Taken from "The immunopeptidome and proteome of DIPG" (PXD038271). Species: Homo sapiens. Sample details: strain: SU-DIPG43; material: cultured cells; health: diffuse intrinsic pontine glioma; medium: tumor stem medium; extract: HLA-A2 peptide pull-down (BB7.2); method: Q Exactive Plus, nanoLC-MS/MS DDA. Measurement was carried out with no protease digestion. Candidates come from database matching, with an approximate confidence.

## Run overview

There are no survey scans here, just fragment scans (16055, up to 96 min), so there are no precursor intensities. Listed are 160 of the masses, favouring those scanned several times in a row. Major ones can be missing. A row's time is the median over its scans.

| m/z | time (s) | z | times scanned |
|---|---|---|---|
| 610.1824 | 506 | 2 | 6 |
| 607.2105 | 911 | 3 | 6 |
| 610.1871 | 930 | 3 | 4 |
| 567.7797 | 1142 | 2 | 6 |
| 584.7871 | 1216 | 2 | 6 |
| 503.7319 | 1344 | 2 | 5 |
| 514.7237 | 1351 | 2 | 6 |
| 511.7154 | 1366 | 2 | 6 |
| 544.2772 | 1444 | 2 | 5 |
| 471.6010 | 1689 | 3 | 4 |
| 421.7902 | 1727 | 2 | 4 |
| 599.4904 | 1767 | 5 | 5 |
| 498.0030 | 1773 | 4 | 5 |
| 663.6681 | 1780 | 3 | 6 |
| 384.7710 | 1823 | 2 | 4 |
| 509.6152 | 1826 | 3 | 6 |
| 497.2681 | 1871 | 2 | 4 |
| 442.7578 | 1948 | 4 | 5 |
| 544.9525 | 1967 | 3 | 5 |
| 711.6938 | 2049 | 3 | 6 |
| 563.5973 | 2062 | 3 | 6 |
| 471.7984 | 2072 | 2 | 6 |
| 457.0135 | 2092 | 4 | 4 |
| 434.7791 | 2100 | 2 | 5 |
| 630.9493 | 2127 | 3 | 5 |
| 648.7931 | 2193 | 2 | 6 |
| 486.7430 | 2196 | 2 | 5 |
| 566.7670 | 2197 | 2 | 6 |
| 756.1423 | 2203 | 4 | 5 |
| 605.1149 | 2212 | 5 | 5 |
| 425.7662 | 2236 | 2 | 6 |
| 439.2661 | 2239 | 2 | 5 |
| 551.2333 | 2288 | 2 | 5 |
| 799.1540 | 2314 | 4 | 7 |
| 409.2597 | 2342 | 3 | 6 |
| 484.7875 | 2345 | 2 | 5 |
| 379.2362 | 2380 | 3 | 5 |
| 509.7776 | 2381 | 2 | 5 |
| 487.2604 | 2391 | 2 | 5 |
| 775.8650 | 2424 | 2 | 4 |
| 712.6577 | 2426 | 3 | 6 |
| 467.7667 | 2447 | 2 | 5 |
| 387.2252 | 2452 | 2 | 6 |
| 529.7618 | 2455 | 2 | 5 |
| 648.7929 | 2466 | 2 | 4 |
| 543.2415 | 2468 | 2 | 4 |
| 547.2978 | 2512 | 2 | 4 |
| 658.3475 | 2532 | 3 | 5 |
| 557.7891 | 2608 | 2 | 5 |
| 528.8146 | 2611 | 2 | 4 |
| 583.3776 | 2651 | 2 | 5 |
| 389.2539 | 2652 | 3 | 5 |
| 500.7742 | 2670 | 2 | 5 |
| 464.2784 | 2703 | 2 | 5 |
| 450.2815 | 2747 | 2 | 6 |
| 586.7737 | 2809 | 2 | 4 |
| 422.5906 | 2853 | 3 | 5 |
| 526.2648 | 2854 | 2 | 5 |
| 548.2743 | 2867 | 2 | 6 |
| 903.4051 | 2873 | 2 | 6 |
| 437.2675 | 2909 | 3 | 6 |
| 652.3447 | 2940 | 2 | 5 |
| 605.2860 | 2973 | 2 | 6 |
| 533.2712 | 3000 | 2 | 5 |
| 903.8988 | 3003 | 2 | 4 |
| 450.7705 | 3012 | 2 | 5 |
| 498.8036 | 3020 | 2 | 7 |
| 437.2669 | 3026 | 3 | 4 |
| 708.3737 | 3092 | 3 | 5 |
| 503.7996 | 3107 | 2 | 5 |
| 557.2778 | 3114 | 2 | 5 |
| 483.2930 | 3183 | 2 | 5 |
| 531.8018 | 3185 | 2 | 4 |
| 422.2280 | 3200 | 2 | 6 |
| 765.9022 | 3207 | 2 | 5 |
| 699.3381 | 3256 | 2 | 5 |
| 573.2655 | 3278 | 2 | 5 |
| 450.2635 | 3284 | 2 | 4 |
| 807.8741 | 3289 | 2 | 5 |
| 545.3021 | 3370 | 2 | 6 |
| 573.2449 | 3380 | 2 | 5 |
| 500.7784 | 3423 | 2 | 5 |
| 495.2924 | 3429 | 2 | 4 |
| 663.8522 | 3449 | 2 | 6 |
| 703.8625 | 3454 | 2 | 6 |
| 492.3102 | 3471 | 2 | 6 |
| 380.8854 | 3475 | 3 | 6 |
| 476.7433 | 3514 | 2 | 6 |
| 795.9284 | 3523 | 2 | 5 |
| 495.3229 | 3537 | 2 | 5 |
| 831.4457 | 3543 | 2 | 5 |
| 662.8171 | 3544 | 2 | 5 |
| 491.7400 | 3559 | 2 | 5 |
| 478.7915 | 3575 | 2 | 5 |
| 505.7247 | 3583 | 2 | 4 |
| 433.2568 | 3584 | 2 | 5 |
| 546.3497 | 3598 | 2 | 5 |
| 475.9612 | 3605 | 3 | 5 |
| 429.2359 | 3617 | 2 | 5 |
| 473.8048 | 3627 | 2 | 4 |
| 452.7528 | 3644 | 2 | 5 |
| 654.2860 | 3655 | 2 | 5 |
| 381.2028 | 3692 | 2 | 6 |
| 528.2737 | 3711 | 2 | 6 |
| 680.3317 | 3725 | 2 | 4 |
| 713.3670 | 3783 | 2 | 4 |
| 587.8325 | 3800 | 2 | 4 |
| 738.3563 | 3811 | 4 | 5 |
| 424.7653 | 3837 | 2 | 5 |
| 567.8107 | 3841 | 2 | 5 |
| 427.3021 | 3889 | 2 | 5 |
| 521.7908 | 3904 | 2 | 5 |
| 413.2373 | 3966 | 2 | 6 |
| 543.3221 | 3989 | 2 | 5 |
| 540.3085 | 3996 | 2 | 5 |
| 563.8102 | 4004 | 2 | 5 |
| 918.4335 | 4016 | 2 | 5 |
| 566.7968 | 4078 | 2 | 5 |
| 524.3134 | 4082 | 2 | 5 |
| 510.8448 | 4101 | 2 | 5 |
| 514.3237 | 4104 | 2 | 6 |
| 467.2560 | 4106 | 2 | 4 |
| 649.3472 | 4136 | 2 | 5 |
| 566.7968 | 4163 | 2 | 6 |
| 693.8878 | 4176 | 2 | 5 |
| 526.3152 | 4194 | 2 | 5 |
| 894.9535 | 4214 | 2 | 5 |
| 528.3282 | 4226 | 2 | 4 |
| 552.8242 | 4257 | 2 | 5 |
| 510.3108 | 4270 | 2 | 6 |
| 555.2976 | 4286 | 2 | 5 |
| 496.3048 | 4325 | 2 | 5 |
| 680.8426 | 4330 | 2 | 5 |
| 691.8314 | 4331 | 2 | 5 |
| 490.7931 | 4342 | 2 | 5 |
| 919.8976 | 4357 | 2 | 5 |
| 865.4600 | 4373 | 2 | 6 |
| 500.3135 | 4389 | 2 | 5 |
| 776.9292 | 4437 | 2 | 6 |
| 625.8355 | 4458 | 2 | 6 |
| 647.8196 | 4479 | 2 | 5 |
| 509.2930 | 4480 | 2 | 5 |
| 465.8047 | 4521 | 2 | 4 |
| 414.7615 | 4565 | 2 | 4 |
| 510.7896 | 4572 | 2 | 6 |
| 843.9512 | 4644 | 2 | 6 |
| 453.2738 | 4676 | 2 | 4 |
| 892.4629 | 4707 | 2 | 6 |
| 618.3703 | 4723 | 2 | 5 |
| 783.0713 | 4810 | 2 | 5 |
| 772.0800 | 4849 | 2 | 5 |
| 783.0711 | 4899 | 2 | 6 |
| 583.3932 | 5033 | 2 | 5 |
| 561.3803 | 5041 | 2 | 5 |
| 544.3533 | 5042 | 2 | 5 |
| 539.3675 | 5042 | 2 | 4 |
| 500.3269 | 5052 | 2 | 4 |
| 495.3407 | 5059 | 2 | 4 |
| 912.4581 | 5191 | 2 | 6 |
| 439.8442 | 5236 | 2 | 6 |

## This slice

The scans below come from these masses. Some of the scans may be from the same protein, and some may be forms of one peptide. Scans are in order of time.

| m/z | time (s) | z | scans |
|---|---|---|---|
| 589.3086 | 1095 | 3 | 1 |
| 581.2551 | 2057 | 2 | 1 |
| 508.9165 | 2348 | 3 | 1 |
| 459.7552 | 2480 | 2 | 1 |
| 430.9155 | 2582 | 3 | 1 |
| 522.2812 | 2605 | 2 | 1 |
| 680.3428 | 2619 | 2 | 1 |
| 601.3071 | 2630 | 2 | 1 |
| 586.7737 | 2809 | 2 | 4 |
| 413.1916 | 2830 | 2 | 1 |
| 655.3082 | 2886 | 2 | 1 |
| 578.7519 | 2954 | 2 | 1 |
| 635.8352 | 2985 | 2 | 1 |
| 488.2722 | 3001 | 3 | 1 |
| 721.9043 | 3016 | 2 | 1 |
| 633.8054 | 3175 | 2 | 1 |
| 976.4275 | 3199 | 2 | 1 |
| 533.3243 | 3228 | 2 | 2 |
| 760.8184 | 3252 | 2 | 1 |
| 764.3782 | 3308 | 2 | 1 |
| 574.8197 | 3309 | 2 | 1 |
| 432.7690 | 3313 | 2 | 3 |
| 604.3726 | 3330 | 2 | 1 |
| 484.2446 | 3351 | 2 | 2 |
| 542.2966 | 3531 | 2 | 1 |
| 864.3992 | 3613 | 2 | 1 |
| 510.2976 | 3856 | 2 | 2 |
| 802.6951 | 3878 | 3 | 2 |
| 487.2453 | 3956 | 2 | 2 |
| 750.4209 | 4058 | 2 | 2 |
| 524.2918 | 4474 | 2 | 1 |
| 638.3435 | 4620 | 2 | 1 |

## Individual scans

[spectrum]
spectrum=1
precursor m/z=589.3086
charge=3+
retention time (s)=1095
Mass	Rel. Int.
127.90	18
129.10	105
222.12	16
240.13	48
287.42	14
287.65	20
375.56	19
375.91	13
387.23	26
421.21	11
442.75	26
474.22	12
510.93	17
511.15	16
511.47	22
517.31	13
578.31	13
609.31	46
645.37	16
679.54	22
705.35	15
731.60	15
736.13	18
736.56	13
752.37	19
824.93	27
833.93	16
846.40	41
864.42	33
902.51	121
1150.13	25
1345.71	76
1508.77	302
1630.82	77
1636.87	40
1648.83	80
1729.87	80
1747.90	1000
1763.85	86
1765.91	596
Annotation: [(240.13, "b2-H2O"), (387.23, "y6^2"), (421.21, "b3"), (442.75, "y7-H2O^2"), (517.31, "y4"), (609.31, "y10^2"), (645.37, "y5"), (824.93, "b13^2"), (846.40, "b7-H2O"), (864.42, "b7"), (902.51, "y7"), (1345.71, "y11"), (1508.77, "y12"), (1630.82, "b13-H2O"), (1636.87, "y13"), (1648.83, "b13"), (1765.91, "precursor")]
Candidate sequences: {"EKYKAEDEKQRDKV": "99%"}
From: Heat shock cognate 71 kDa protein (HSPA8, P11142)

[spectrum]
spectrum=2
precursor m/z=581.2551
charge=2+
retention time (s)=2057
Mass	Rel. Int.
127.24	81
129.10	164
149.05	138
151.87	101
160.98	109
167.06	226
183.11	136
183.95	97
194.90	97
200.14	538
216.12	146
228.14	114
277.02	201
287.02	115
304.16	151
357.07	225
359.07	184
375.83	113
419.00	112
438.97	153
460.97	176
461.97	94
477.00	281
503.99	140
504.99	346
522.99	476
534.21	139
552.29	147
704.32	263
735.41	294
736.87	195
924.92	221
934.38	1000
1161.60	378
Annotation: [(200.14, "a2"), (228.14, "b2"), (304.16, "y2"), (534.21, "y4"), (704.32, "y6"), (934.38, "y8")]
Candidate sequences: {"NLDDGIDDER": "75%"}
From: Polyadenylate-binding protein 1 (PABPC1, P11940) (or a close relative), if the peptide is right

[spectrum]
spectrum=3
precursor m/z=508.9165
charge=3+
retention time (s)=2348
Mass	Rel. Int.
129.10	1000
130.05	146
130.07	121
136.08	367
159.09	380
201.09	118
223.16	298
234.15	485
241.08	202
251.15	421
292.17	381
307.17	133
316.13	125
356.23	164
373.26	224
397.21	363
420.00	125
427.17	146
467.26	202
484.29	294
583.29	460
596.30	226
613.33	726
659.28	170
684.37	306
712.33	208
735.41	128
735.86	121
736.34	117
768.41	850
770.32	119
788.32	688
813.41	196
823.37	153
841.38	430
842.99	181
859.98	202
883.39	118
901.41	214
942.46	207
Annotation: [(136.08, "Imm-Y"), (159.09, "Imm-W"), (201.09, "internal EA"), (234.15, "y2"), (292.17, "internal YK"), (307.17, "b5^2"), (316.13, "internal EW"), (356.23, "b3"), (397.21, "y3"), (467.26, "b4-NH3"), (484.29, "b4"), (583.29, "y4"), (596.30, "b5-NH3"), (613.33, "b5"), (684.37, "b6"), (712.33, "y5"), (813.41, "b7"), (823.37, "y6-H2O"), (841.38, "y6"), (942.46, "b8")]
Candidate sequences: {"KNLQEAEEWYKS": "99%"}
From: Vimentin (VIM, P08670) (or a close relative)

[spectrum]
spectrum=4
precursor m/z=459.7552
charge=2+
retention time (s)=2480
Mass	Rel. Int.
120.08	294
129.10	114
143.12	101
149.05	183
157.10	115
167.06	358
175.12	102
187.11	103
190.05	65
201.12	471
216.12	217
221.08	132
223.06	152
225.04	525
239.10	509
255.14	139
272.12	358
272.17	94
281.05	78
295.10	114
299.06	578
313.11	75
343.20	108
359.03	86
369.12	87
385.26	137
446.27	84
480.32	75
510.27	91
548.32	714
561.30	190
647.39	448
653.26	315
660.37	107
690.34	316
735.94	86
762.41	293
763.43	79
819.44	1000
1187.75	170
Annotation: [(129.10, "a2"), (157.10, "b2"), (175.12, "y1"), (255.14, "y2-NH3"), (272.12, "b3"), (272.17, "y2"), (385.26, "y3"), (548.32, "y4"), (647.39, "y5"), (762.41, "y6"), (819.44, "y7")]
Candidate sequences: {"VGDVYIPR": "99%"}
From: Serine/arginine-rich splicing factor 2 (SRSF2, Q01130) (or a close relative)

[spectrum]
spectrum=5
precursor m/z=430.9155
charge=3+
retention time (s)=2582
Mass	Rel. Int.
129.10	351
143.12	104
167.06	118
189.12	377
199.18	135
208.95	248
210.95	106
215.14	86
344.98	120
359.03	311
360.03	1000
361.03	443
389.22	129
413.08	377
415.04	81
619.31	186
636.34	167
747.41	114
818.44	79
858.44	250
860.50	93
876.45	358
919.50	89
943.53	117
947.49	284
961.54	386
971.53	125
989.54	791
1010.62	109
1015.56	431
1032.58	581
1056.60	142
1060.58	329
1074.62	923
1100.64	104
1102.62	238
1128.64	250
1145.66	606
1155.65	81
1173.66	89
Annotation: [(189.12, "y2"), (389.22, "b3"), (619.31, "b5"), (747.41, "b6"), (858.44, "b7-H2O"), (876.45, "b7"), (961.54, "a8"), (971.53, "b8-H2O"), (989.54, "b8"), (1074.62, "a9"), (1102.62, "b9"), (1145.66, "a10"), (1155.65, "b10-H2O"), (1173.66, "b10")]
Candidate sequences: {"KIM(+15.99)TEKELLAV": "99%"}
From: Flotillin-2 (FLOT2, Q14254)

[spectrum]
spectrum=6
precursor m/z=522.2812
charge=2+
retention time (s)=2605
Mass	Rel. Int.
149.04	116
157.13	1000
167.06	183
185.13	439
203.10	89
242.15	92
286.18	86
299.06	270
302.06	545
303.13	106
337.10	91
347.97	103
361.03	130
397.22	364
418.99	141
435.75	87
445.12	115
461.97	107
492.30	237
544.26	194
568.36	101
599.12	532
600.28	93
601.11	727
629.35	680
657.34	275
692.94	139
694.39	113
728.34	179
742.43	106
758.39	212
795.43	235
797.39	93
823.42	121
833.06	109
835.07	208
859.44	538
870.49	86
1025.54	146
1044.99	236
Annotation: [(157.13, "a2"), (185.13, "b2"), (242.15, "y2-H2O"), (286.18, "b3"), (397.22, "y3"), (544.26, "y4"), (657.34, "y5"), (694.39, "y6-CH4SO"), (758.39, "y6"), (859.44, "y7")]
Candidate sequences: {"ALTTLM(+15.99)HQL": "99%"}
From: Receptor-type tyrosine-protein phosphatase zeta (PTPRZ1, P23471)

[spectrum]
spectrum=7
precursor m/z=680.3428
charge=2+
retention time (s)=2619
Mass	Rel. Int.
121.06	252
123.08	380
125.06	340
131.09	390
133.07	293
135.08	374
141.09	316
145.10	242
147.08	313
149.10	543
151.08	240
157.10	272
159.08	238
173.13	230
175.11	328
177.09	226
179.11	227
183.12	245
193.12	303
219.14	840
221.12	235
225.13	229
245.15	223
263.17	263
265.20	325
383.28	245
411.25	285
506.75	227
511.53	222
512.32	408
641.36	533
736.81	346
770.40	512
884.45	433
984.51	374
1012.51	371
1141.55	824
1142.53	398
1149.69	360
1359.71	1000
Annotation: [(219.14, "y2"), (383.28, "b3"), (506.75, "b8^2"), (512.32, "b4"), (641.36, "b5"), (770.40, "b6"), (884.45, "b7"), (984.51, "a8"), (1012.51, "b8"), (1141.55, "b9")]
Candidate sequences: {"RLLEEENQESL": "99%"}
From: Nestin (NES, P48681)

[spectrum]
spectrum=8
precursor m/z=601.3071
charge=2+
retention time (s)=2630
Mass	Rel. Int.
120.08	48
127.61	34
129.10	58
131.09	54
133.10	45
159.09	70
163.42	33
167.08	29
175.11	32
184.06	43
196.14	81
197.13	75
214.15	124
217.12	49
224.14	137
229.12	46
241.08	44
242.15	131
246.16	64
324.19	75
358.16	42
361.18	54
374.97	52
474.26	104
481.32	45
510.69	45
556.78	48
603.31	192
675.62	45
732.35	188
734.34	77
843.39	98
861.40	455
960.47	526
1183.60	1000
Annotation: [(214.15, "a2"), (224.14, "b2-H2O"), (229.12, "internal VE"), (242.15, "b2"), (246.16, "y2"), (324.19, "b3-NH3"), (358.16, "y6-NH3^2"), (361.18, "y3"), (474.26, "y4"), (556.78, "b9^2"), (603.31, "y5"), (732.35, "y6"), (843.39, "y7-H2O"), (861.40, "y7"), (960.47, "y8")]
Candidate sequences: {"QLVEEELDRA": "99%"}
From: Tropomyosin alpha-3 chain (TPM3, P06753) (or a close relative)

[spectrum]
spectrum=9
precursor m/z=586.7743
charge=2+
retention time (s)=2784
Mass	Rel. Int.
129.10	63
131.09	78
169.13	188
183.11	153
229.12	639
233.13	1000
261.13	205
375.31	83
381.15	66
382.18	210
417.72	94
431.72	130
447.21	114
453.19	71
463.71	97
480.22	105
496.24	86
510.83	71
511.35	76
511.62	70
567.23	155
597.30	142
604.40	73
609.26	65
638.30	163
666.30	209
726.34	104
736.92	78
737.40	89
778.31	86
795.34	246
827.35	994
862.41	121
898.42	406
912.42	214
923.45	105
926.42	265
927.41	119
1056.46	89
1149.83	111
Annotation: [(229.12, "y2-H2O"), (233.13, "a2"), (261.13, "b2"), (381.15, "internal EHN"), (447.21, "b3"), (453.19, "internal WEH"), (463.71, "b7^2"), (480.22, "internal EHNV"), (567.23, "internal WEHN"), (597.30, "y5"), (726.34, "y6"), (827.35, "b6"), (862.41, "b7-CH4SO"), (898.42, "a7"), (912.42, "y7"), (926.42, "b7")]
Candidate sequences: {"M(+15.99)IWEHNVEV": "99%"}
From: Receptor-type tyrosine-protein phosphatase zeta (PTPRZ1, P23471)

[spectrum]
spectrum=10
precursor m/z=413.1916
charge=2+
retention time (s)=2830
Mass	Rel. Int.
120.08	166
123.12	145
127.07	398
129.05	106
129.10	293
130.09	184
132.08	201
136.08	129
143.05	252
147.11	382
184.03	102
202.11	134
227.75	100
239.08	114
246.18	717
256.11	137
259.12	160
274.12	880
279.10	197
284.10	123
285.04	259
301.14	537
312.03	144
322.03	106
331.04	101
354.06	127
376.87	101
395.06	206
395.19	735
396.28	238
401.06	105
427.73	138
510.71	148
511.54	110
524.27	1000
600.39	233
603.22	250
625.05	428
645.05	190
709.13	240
Annotation: no ion series assigned
Candidate sequences: none found

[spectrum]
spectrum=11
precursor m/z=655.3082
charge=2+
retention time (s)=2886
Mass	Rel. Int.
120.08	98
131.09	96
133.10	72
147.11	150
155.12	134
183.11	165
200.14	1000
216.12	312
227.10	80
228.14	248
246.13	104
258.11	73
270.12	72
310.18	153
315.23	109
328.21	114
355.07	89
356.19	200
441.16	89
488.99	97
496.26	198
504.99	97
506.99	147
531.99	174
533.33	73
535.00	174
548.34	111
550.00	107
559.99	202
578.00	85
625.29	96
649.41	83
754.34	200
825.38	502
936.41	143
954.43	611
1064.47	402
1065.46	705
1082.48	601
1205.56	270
Annotation: [(147.11, "y1"), (200.14, "a2"), (228.14, "b2"), (258.11, "internal QE"), (310.18, "y2"), (356.19, "b3"), (496.26, "y3"), (625.29, "y4"), (754.34, "y5"), (825.38, "y6"), (936.41, "y7-H2O"), (954.43, "y7"), (1064.47, "y8-H2O"), (1065.46, "y8-NH3"), (1082.48, "y8")]
Candidate sequences: {"NLQEAEEWYK": "99%"}
From: Vimentin (VIM, P08670) (or a close relative)

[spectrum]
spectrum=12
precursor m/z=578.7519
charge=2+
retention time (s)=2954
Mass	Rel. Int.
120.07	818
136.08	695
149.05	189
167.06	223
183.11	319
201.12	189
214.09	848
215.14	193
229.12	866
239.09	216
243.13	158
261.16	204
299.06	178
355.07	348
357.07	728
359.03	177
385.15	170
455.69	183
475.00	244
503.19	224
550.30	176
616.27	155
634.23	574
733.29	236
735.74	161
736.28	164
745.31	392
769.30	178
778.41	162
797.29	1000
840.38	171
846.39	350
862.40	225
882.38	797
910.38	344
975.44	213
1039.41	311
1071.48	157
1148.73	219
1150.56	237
Annotation: [(136.08, "Imm-Y"), (229.12, "y2-H2O"), (455.69, "b7^2"), (503.19, "internal SDHY"), (634.23, "b5"), (733.29, "b6-CH4SO"), (769.30, "a6"), (797.29, "b6"), (862.40, "y7"), (882.38, "a7"), (910.38, "b7"), (1039.41, "b8")]
Candidate sequences: {"FM(+15.99)SDHYLEV": "98%"}
From: Kelch repeat and BTB domain-containing protein 11 (KBTBD11, O94819)

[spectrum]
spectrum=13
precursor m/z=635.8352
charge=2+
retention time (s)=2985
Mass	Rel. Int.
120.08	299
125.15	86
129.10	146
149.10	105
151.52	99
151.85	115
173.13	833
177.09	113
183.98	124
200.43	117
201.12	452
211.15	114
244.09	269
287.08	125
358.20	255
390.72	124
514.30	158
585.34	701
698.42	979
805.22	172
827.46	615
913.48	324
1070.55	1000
Annotation: [(173.13, "a2"), (201.12, "b2"), (211.15, "internal PL"), (244.09, "internal DQ"), (358.20, "y3"), (514.30, "y4"), (585.34, "y5"), (698.42, "y6"), (827.46, "y7"), (913.48, "b8"), (1070.55, "y9")]
Candidate sequences: {"SLDQEIARPLE": "99%"}
From: Nestin (NES, P48681)

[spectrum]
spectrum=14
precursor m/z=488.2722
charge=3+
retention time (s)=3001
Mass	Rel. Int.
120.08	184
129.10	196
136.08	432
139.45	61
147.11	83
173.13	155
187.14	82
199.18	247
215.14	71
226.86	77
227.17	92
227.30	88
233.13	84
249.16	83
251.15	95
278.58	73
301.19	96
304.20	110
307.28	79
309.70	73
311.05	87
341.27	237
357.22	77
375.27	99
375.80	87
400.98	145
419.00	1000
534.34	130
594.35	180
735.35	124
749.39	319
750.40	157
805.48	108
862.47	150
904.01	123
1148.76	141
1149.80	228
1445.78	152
Annotation: no ion series assigned
Candidate sequences: unassigned

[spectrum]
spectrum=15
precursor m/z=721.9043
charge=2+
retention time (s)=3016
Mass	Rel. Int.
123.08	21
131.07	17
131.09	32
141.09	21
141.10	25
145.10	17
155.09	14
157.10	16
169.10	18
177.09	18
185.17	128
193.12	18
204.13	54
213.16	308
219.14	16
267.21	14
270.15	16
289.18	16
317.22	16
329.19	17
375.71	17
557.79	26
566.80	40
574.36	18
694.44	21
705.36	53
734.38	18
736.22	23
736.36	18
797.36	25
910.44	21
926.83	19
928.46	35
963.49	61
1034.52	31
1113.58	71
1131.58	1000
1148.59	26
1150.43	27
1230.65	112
Annotation: [(141.10, "internal PA-CO"), (169.10, "internal PA"), (185.17, "a2"), (204.13, "y2"), (213.16, "b2"), (270.15, "internal PAT"), (574.36, "y6"), (734.38, "y8"), (963.49, "y10"), (1034.52, "y11"), (1113.58, "y12-H2O"), (1131.58, "y12"), (1230.65, "y13")]
Candidate sequences: {"LVVPATQCGSLIGKG": "99%"}
From: Poly(rC)-binding protein 1 (PCBP1, Q15365)

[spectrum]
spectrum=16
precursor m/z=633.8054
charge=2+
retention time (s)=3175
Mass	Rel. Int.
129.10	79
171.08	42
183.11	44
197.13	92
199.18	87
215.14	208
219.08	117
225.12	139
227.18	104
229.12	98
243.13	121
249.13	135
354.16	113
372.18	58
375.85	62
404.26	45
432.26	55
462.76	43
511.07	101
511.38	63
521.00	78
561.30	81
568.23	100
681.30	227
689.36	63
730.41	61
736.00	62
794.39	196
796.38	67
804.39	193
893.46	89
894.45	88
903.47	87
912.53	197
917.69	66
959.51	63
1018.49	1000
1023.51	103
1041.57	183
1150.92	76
Annotation: [(249.13, "y2"), (432.26, "b4"), (561.30, "b5"), (689.36, "b6"), (804.39, "b7"), (1018.49, "b9")]
Candidate sequences: {"KFGVEQDVDMV": "99%"}
From: Pyruvate kinase PKM (PKM, P14618)

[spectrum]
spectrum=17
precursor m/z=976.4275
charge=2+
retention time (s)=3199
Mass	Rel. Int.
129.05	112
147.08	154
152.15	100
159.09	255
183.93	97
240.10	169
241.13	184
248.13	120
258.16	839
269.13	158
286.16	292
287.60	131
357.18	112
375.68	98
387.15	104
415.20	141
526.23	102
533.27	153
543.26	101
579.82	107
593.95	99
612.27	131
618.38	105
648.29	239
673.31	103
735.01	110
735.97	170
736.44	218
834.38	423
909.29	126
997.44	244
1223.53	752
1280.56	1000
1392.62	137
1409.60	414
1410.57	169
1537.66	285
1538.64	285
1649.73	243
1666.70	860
Annotation: [(147.08, "y1"), (159.09, "Imm-W"), (248.13, "y2"), (258.16, "a2"), (286.16, "b2"), (415.20, "b3"), (526.23, "b4-NH3"), (533.27, "y4"), (543.26, "b4"), (612.27, "y9^2"), (648.29, "y5"), (834.38, "y6"), (997.44, "y7"), (1223.53, "y9"), (1280.56, "y10"), (1409.60, "y11"), (1537.66, "y12"), (1666.70, "y13")]
Candidate sequences: {"WVEQEGPEYWDRETQ": "99%"}
From: HLA class I histocompatibility antigen, C alpha chain (HLA-C, P10321)

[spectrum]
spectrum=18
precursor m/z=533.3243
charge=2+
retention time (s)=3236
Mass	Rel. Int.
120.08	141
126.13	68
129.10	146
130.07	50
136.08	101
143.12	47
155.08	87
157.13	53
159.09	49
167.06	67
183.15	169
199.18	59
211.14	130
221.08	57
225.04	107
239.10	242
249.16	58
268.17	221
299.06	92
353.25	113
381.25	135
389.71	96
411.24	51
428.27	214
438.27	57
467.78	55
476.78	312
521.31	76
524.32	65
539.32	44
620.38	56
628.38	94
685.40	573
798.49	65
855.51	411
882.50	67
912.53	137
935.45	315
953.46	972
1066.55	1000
Annotation: [(183.15, "a2"), (211.14, "b2"), (268.17, "b3"), (353.25, "a4"), (381.25, "b4"), (438.27, "b5"), (467.78, "y9-H2O^2"), (476.78, "y9^2"), (524.32, "precursor-H2O^2"), (628.38, "y5"), (685.40, "y6"), (798.49, "y7"), (855.51, "y8")]
Candidate sequences: {"LPGLGPREKV": "95%"}
From: Oxysterol-binding protein-related protein 7 (OSBPL7, Q9BZF2)

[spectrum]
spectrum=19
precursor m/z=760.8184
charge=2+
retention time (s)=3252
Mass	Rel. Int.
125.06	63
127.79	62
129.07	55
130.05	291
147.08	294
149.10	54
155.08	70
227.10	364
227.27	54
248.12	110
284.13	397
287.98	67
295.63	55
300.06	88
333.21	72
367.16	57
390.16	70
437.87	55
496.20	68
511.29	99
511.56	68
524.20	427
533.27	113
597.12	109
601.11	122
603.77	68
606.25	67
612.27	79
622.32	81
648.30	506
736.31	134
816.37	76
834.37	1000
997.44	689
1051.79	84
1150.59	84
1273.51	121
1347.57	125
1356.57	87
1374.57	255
Relative to scan 17, the neutral mass is about 431.22 Da lighter. Shared peaks include that scan's y1, y2, y4, y5, y6, y7 and y9^2.
Annotation: [(130.05, "y1-NH3"), (147.08, "y1"), (155.08, "internal GP"), (227.10, "internal PE"), (248.12, "y2"), (284.13, "internal EGP"), (390.16, "internal PEY"), (496.20, "a5"), (524.20, "b5"), (533.27, "y4"), (612.27, "y9^2"), (648.30, "y5"), (816.37, "y6-H2O"), (834.37, "y6"), (997.44, "y7"), (1273.51, "b10"), (1356.57, "b11-H2O"), (1374.57, "b11")]
Candidate sequences: {"(-17.03)-QEGPEYWDRETQ": "99%"}
From: HLA class I histocompatibility antigen, C alpha chain (HLA-C, P10321)

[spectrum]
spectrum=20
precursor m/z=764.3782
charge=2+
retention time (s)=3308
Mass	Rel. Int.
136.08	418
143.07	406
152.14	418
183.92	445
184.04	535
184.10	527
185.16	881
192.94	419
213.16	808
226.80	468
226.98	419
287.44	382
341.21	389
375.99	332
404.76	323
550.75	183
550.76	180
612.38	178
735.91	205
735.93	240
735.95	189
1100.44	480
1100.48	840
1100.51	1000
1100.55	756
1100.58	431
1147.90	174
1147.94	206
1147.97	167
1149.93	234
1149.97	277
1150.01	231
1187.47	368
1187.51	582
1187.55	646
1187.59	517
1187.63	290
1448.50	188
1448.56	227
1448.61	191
Annotation: no ion series assigned
Candidate sequences: no peptide assigned

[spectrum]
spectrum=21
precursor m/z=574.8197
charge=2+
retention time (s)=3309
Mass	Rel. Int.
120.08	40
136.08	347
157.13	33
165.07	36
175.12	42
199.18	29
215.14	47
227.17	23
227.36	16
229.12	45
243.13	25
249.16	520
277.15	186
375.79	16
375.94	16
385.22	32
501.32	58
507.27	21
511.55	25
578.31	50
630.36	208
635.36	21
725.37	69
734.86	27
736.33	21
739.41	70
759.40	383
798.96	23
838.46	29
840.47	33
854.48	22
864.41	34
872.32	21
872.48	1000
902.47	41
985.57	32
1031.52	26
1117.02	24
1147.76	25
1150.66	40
Annotation: [(136.08, "Imm-Y"), (175.12, "y1"), (199.18, "internal II-CO"), (215.14, "internal IE-CO"), (227.17, "internal II"), (243.13, "internal IE"), (249.16, "a2"), (277.15, "b2"), (501.32, "y4"), (630.36, "y5"), (759.40, "y6"), (854.48, "y7-H2O"), (872.48, "y7"), (985.57, "y8")]
Candidate sequences: {"YIIEELNVR": "98%"}
From: Isoleucine--tRNA ligase, cytoplasmic (IARS1, P41252)

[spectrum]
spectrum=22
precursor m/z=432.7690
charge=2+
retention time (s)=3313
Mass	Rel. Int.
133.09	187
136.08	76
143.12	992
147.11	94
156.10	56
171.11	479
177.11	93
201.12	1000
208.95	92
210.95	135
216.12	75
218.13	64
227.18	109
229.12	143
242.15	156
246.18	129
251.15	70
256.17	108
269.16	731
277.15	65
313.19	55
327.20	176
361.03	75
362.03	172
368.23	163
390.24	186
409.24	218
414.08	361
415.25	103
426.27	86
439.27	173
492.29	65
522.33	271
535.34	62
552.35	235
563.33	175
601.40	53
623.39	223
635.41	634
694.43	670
Annotation: [(143.12, "a2"), (171.11, "b2"), (242.15, "b3"), (251.15, "y2-H2O"), (256.17, "internal LAA"), (269.16, "y2"), (313.19, "b4"), (327.20, "internal AALA"), (368.23, "y3"), (426.27, "b5"), (439.27, "y4"), (552.35, "y5"), (623.39, "y6"), (694.43, "y7")]
Candidate sequences: {"GLAALAVHL": "99%"}
From: Fanconi anemia group A protein (FANCA, O15360)

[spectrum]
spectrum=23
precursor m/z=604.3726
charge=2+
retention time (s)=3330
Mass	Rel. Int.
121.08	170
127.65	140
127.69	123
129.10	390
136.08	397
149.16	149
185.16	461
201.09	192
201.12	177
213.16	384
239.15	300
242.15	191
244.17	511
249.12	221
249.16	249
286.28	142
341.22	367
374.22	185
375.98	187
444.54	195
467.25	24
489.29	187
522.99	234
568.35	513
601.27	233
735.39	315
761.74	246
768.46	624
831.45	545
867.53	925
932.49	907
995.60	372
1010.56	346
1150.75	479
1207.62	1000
Annotation: [(129.10, "y1-H2O"), (185.16, "a2"), (213.16, "b2"), (244.17, "y2"), (341.22, "b3"), (489.29, "y10-H2O^2"), (568.35, "y6"), (768.46, "y8"), (867.53, "y9"), (995.60, "y10")]
Candidate sequences: {"VLQVSIGPGLPK": "90%"}
From: Unconventional myosin-Ie (MYO1E, Q12965)

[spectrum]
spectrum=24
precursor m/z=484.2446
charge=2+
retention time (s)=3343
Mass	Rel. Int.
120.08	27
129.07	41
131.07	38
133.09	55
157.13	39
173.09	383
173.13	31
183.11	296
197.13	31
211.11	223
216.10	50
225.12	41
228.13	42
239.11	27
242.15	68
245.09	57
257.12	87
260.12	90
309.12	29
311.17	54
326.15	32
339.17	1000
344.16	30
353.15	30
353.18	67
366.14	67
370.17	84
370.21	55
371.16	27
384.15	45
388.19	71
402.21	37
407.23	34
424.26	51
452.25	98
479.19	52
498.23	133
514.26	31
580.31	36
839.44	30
Annotation: [(173.09, "y2"), (183.11, "a2"), (211.11, "b2"), (216.10, "internal QS"), (228.13, "internal VQ"), (242.15, "internal QL"), (257.12, "internal QQ"), (260.12, "y3"), (311.17, "a3"), (326.15, "internal QQS-H2O"), (339.17, "b3"), (344.16, "internal QQS"), (370.17, "y4-H2O"), (370.21, "internal QLQ"), (371.16, "y4-NH3"), (388.19, "y4"), (424.26, "a4"), (452.25, "b4"), (498.23, "y5-H2O"), (580.31, "b5"), (839.44, "y8-NH3")]
Candidate sequences: {"(-17.03)-QVQLQQSGP": "99%"}
From: Immunoglobulin heavy variable 6-1 (IGHV6-1, A0A0B4J1U7)

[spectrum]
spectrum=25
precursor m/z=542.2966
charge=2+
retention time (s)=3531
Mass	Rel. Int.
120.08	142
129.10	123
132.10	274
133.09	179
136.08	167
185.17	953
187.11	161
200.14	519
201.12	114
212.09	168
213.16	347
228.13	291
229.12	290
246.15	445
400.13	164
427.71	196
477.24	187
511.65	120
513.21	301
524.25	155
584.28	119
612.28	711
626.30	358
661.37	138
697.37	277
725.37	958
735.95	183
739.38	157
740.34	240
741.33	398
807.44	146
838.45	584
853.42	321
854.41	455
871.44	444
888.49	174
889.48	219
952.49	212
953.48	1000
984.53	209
Annotation: [(132.10, "y1"), (185.17, "a2"), (213.16, "b2"), (228.13, "y2-H2O"), (229.12, "y2-NH3"), (246.15, "y2"), (400.13, "internal M(+15.99)DH"), (427.71, "y7-NH3^2"), (513.21, "internal LM(+15.99)DH"), (612.28, "b5"), (661.37, "b6-CH4SO"), (697.37, "a6"), (725.37, "b6"), (807.44, "y7-CH4SO"), (838.45, "b7"), (853.42, "y7-H2O"), (854.41, "y7-NH3"), (871.44, "y7"), (888.49, "b8-CH4SO"), (952.49, "b8"), (984.53, "y8")]
Candidate sequences: {"VLM(+15.99)DHILNL": "99%"}
From: Inhibitor of nuclear factor kappa-B kinase subunit alpha (CHUK, O15111)

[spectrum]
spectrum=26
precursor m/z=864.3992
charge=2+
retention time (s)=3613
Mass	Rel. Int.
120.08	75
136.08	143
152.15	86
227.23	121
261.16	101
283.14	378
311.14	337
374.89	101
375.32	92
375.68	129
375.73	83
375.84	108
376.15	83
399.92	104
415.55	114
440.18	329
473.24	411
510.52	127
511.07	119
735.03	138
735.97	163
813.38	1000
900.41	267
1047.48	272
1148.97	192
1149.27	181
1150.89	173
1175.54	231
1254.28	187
Annotation: [(120.08, "Imm-F"), (136.08, "Imm-Y"), (261.16, "y3"), (283.14, "a2"), (311.14, "b2"), (440.18, "b3"), (473.24, "y5"), (813.38, "y9"), (900.41, "y10"), (1047.48, "y11"), (1175.54, "y12")]
Candidate sequences: {"YFEIQFSPGGEPDGGK": "99%"}
From: Unconventional myosin-Ie (MYO1E, Q12965)

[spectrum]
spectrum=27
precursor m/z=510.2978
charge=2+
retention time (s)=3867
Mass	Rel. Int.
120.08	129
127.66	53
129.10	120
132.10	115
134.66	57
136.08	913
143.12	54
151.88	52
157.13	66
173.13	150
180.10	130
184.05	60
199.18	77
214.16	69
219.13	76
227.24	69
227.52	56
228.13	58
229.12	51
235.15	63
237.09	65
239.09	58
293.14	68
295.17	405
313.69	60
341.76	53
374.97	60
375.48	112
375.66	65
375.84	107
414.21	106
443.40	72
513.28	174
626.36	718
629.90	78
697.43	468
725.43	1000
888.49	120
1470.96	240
Annotation: [(132.10, "y1"), (136.08, "Imm-Y"), (295.17, "y2"), (313.69, "b6^2"), (414.21, "b4"), (513.28, "b5"), (626.36, "b6"), (697.43, "a7"), (725.43, "b7"), (888.49, "b8")]
Candidate sequences: {"RAADVLVYL": "98%"}
From: FERM domain-containing protein 8 (FRMD8, Q9BZ67) (or a close relative)

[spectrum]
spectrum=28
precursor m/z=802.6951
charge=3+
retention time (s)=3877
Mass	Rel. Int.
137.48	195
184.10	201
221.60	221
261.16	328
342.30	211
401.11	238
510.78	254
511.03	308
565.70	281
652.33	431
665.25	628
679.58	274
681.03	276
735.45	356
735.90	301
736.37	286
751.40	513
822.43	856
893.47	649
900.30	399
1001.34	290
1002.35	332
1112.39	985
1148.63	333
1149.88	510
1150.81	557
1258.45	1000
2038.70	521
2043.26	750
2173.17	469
Annotation: no ion series assigned
Candidate sequences: unassigned

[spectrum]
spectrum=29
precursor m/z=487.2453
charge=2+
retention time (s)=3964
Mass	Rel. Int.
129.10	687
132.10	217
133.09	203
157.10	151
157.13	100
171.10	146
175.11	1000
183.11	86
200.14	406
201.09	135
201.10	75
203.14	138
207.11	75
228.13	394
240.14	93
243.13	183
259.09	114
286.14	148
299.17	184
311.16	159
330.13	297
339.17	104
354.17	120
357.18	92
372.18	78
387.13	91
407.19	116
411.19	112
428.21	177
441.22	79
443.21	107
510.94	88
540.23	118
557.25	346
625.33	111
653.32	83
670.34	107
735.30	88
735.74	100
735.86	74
Annotation: [(157.10, "y2-H2O"), (175.11, "y2"), (200.14, "a2"), (201.09, "internal AE"), (228.13, "b2"), (243.13, "internal EL"), (259.09, "internal EE"), (286.14, "y3-H2O"), (299.17, "b3"), (330.13, "internal AEE"), (354.17, "internal EEL-H2O"), (372.18, "internal EEL"), (411.19, "b4-NH3"), (428.21, "b4"), (443.21, "internal LAEE"), (540.23, "b5-NH3"), (557.25, "b5"), (653.32, "b6-NH3"), (670.34, "b6")]
Candidate sequences: {"NLAEELEGV": "99%"}
From: Nestin (NES, P48681)

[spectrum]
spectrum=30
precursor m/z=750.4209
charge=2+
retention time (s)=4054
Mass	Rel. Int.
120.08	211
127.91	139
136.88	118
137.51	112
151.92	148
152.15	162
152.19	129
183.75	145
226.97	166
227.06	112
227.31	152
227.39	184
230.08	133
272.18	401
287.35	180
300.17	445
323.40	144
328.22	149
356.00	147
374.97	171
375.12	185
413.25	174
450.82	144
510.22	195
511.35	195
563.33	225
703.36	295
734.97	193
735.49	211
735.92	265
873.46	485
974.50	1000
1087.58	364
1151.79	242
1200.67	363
Annotation: [(272.18, "a2"), (300.17, "b2"), (328.22, "internal LLT"), (413.25, "b3"), (703.36, "y6"), (873.46, "y8"), (974.50, "y9"), (1087.58, "y10"), (1200.67, "y11")]
Candidate sequences: {"WLLLTGISAQQNR": "90%"}
From: Clathrin heavy chain 1 (CLTC, Q00610)

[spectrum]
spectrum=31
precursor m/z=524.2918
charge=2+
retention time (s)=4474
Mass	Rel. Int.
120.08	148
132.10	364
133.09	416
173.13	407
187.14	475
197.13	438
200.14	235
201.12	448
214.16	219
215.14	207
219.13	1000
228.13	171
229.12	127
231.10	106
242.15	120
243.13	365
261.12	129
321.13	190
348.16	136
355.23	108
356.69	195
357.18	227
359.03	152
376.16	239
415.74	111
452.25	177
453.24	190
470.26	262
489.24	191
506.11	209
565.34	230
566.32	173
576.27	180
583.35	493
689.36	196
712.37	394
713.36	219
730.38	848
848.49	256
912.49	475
Annotation: [(201.12, "y2-H2O"), (214.16, "a2"), (219.13, "y2"), (229.12, "internal LD"), (242.15, "b2"), (261.12, "internal IM(+15.99)"), (348.16, "internal M(+15.99)VT"), (355.23, "b3"), (376.16, "internal DIM(+15.99)"), (452.25, "b4-H2O"), (453.24, "b4-NH3"), (470.26, "b4"), (489.24, "internal LDIM(+15.99)"), (565.34, "b5-H2O"), (566.32, "b5-NH3"), (583.35, "b5"), (712.37, "b6-H2O"), (713.36, "b6-NH3"), (730.38, "b6"), (912.49, "b8-H2O")]
Candidate sequences: {"QLLDIM(+15.99)VTV": "99%"}
From: E3 ubiquitin-protein ligase UBR3 (UBR3, Q6ZT12)

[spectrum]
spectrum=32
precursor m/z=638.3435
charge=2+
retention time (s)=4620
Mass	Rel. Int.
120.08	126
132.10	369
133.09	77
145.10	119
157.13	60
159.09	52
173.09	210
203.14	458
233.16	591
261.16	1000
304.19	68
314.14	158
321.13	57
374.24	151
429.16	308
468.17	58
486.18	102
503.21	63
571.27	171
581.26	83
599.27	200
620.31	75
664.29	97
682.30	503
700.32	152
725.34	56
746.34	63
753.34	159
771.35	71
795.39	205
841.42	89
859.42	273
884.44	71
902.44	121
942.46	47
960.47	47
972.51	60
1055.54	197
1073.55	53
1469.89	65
Annotation: [(132.10, "y1"), (145.10, "internal TA-CO"), (173.09, "internal TA"), (203.14, "y2"), (233.16, "a2"), (261.16, "b2"), (304.19, "y3"), (314.14, "internal PDT"), (374.24, "b3"), (429.16, "internal PDTD"), (486.18, "internal PDTDG"), (599.27, "internal PDTDGL"), (841.42, "b8-H2O"), (859.42, "b8"), (884.44, "y9-H2O"), (902.44, "y9"), (972.51, "b9"), (1055.54, "b10-H2O"), (1073.55, "b10")]
Candidate sequences: {"FLLPDTDGLTAL": "95%"}
From: Receptor-type tyrosine-protein phosphatase zeta (PTPRZ1, P23471)

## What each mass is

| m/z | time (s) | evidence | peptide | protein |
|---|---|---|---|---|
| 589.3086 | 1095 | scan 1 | EKYKAEDEKQRDKV | HSPA8 |
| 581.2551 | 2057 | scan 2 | NLDDGIDDER (uncertain) | PABPC1 (or a close relative), if the peptide is right |
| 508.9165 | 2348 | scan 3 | KNLQEAEEWYKS | VIM (or a close relative) |
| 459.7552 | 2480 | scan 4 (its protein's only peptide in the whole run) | VGDVYIPR | SRSF2 (or a close relative) (rests on one peptide) |
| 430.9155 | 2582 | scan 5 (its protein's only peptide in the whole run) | KIM(+15.99)TEKELLAV | FLOT2 (rests on one peptide) |
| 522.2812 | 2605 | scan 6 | ALTTLM(+15.99)HQL | PTPRZ1 |
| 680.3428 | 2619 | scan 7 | RLLEEENQESL | NES |
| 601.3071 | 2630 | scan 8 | QLVEEELDRA | TPM3 (or a close relative) |
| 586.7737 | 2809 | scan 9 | M(+15.99)IWEHNVEV | PTPRZ1 |
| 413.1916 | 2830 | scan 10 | unlabelled | - |
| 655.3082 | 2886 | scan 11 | NLQEAEEWYK | VIM (or a close relative) |
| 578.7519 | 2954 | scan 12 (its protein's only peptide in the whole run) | FM(+15.99)SDHYLEV | KBTBD11 (rests on one peptide) |
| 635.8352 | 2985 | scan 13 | SLDQEIARPLE | NES |
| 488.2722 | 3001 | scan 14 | unlabelled | - |
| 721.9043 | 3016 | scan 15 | LVVPATQCGSLIGKG | PCBP1 |
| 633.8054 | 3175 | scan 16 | KFGVEQDVDMV | PKM |
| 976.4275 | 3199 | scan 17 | WVEQEGPEYWDRETQ | HLA-C |
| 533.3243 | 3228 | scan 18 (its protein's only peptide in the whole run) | LPGLGPREKV | OSBPL7 (rests on one peptide) |
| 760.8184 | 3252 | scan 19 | (-17.03)-QEGPEYWDRETQ | HLA-C |
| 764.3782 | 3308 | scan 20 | unlabelled | - |
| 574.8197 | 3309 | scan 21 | YIIEELNVR | IARS1 |
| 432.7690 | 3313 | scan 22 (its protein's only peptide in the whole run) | GLAALAVHL | FANCA (rests on one peptide) |
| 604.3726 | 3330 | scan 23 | VLQVSIGPGLPK | MYO1E |
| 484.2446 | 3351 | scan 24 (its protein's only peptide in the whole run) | (-17.03)-QVQLQQSGP | IGHV6-1 (rests on one peptide) |
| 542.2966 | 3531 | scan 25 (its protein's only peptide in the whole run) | VLM(+15.99)DHILNL | CHUK (rests on one peptide) |
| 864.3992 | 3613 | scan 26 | YFEIQFSPGGEPDGGK | MYO1E |
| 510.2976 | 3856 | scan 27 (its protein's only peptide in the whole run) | RAADVLVYL | FRMD8 (or a close relative) (rests on one peptide) |
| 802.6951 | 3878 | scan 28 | unlabelled | - |
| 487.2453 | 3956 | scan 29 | NLAEELEGV | NES |
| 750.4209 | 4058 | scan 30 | WLLLTGISAQQNR | CLTC |
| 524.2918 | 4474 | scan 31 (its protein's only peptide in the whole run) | QLLDIM(+15.99)VTV | UBR3 (rests on one peptide) |
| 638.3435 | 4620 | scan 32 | FLLPDTDGLTAL | PTPRZ1 |

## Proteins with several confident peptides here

- Scans 3 and 11: 2 peptides of Vimentin (VIM, P08670). These scans cover residues 282-293 of its 466 residues. Each could also come from a close relative.
- Scans 6, 9 and 32: 3 peptides of Receptor-type tyrosine-protein phosphatase zeta (PTPRZ1, P23471). These scans cover residues 1005-1016, 1814-1822 and 2235-2243 of its 2315 residues.
- Scans 7, 13 and 29: 3 peptides of Nestin (NES, P48681). These scans cover residues 83-91, 790-800 and 882-892 of its 1621 residues.
- Scans 17 and 19: 2 peptides of HLA class I histocompatibility antigen, C alpha chain (HLA-C, P10321). These scans cover residues 75-89 of its 366 residues.
- Scans 23 and 26: 2 peptides of Unconventional myosin-Ie (MYO1E, Q12965). These scans cover residues 173-188 and 915-926 of its 1108 residues.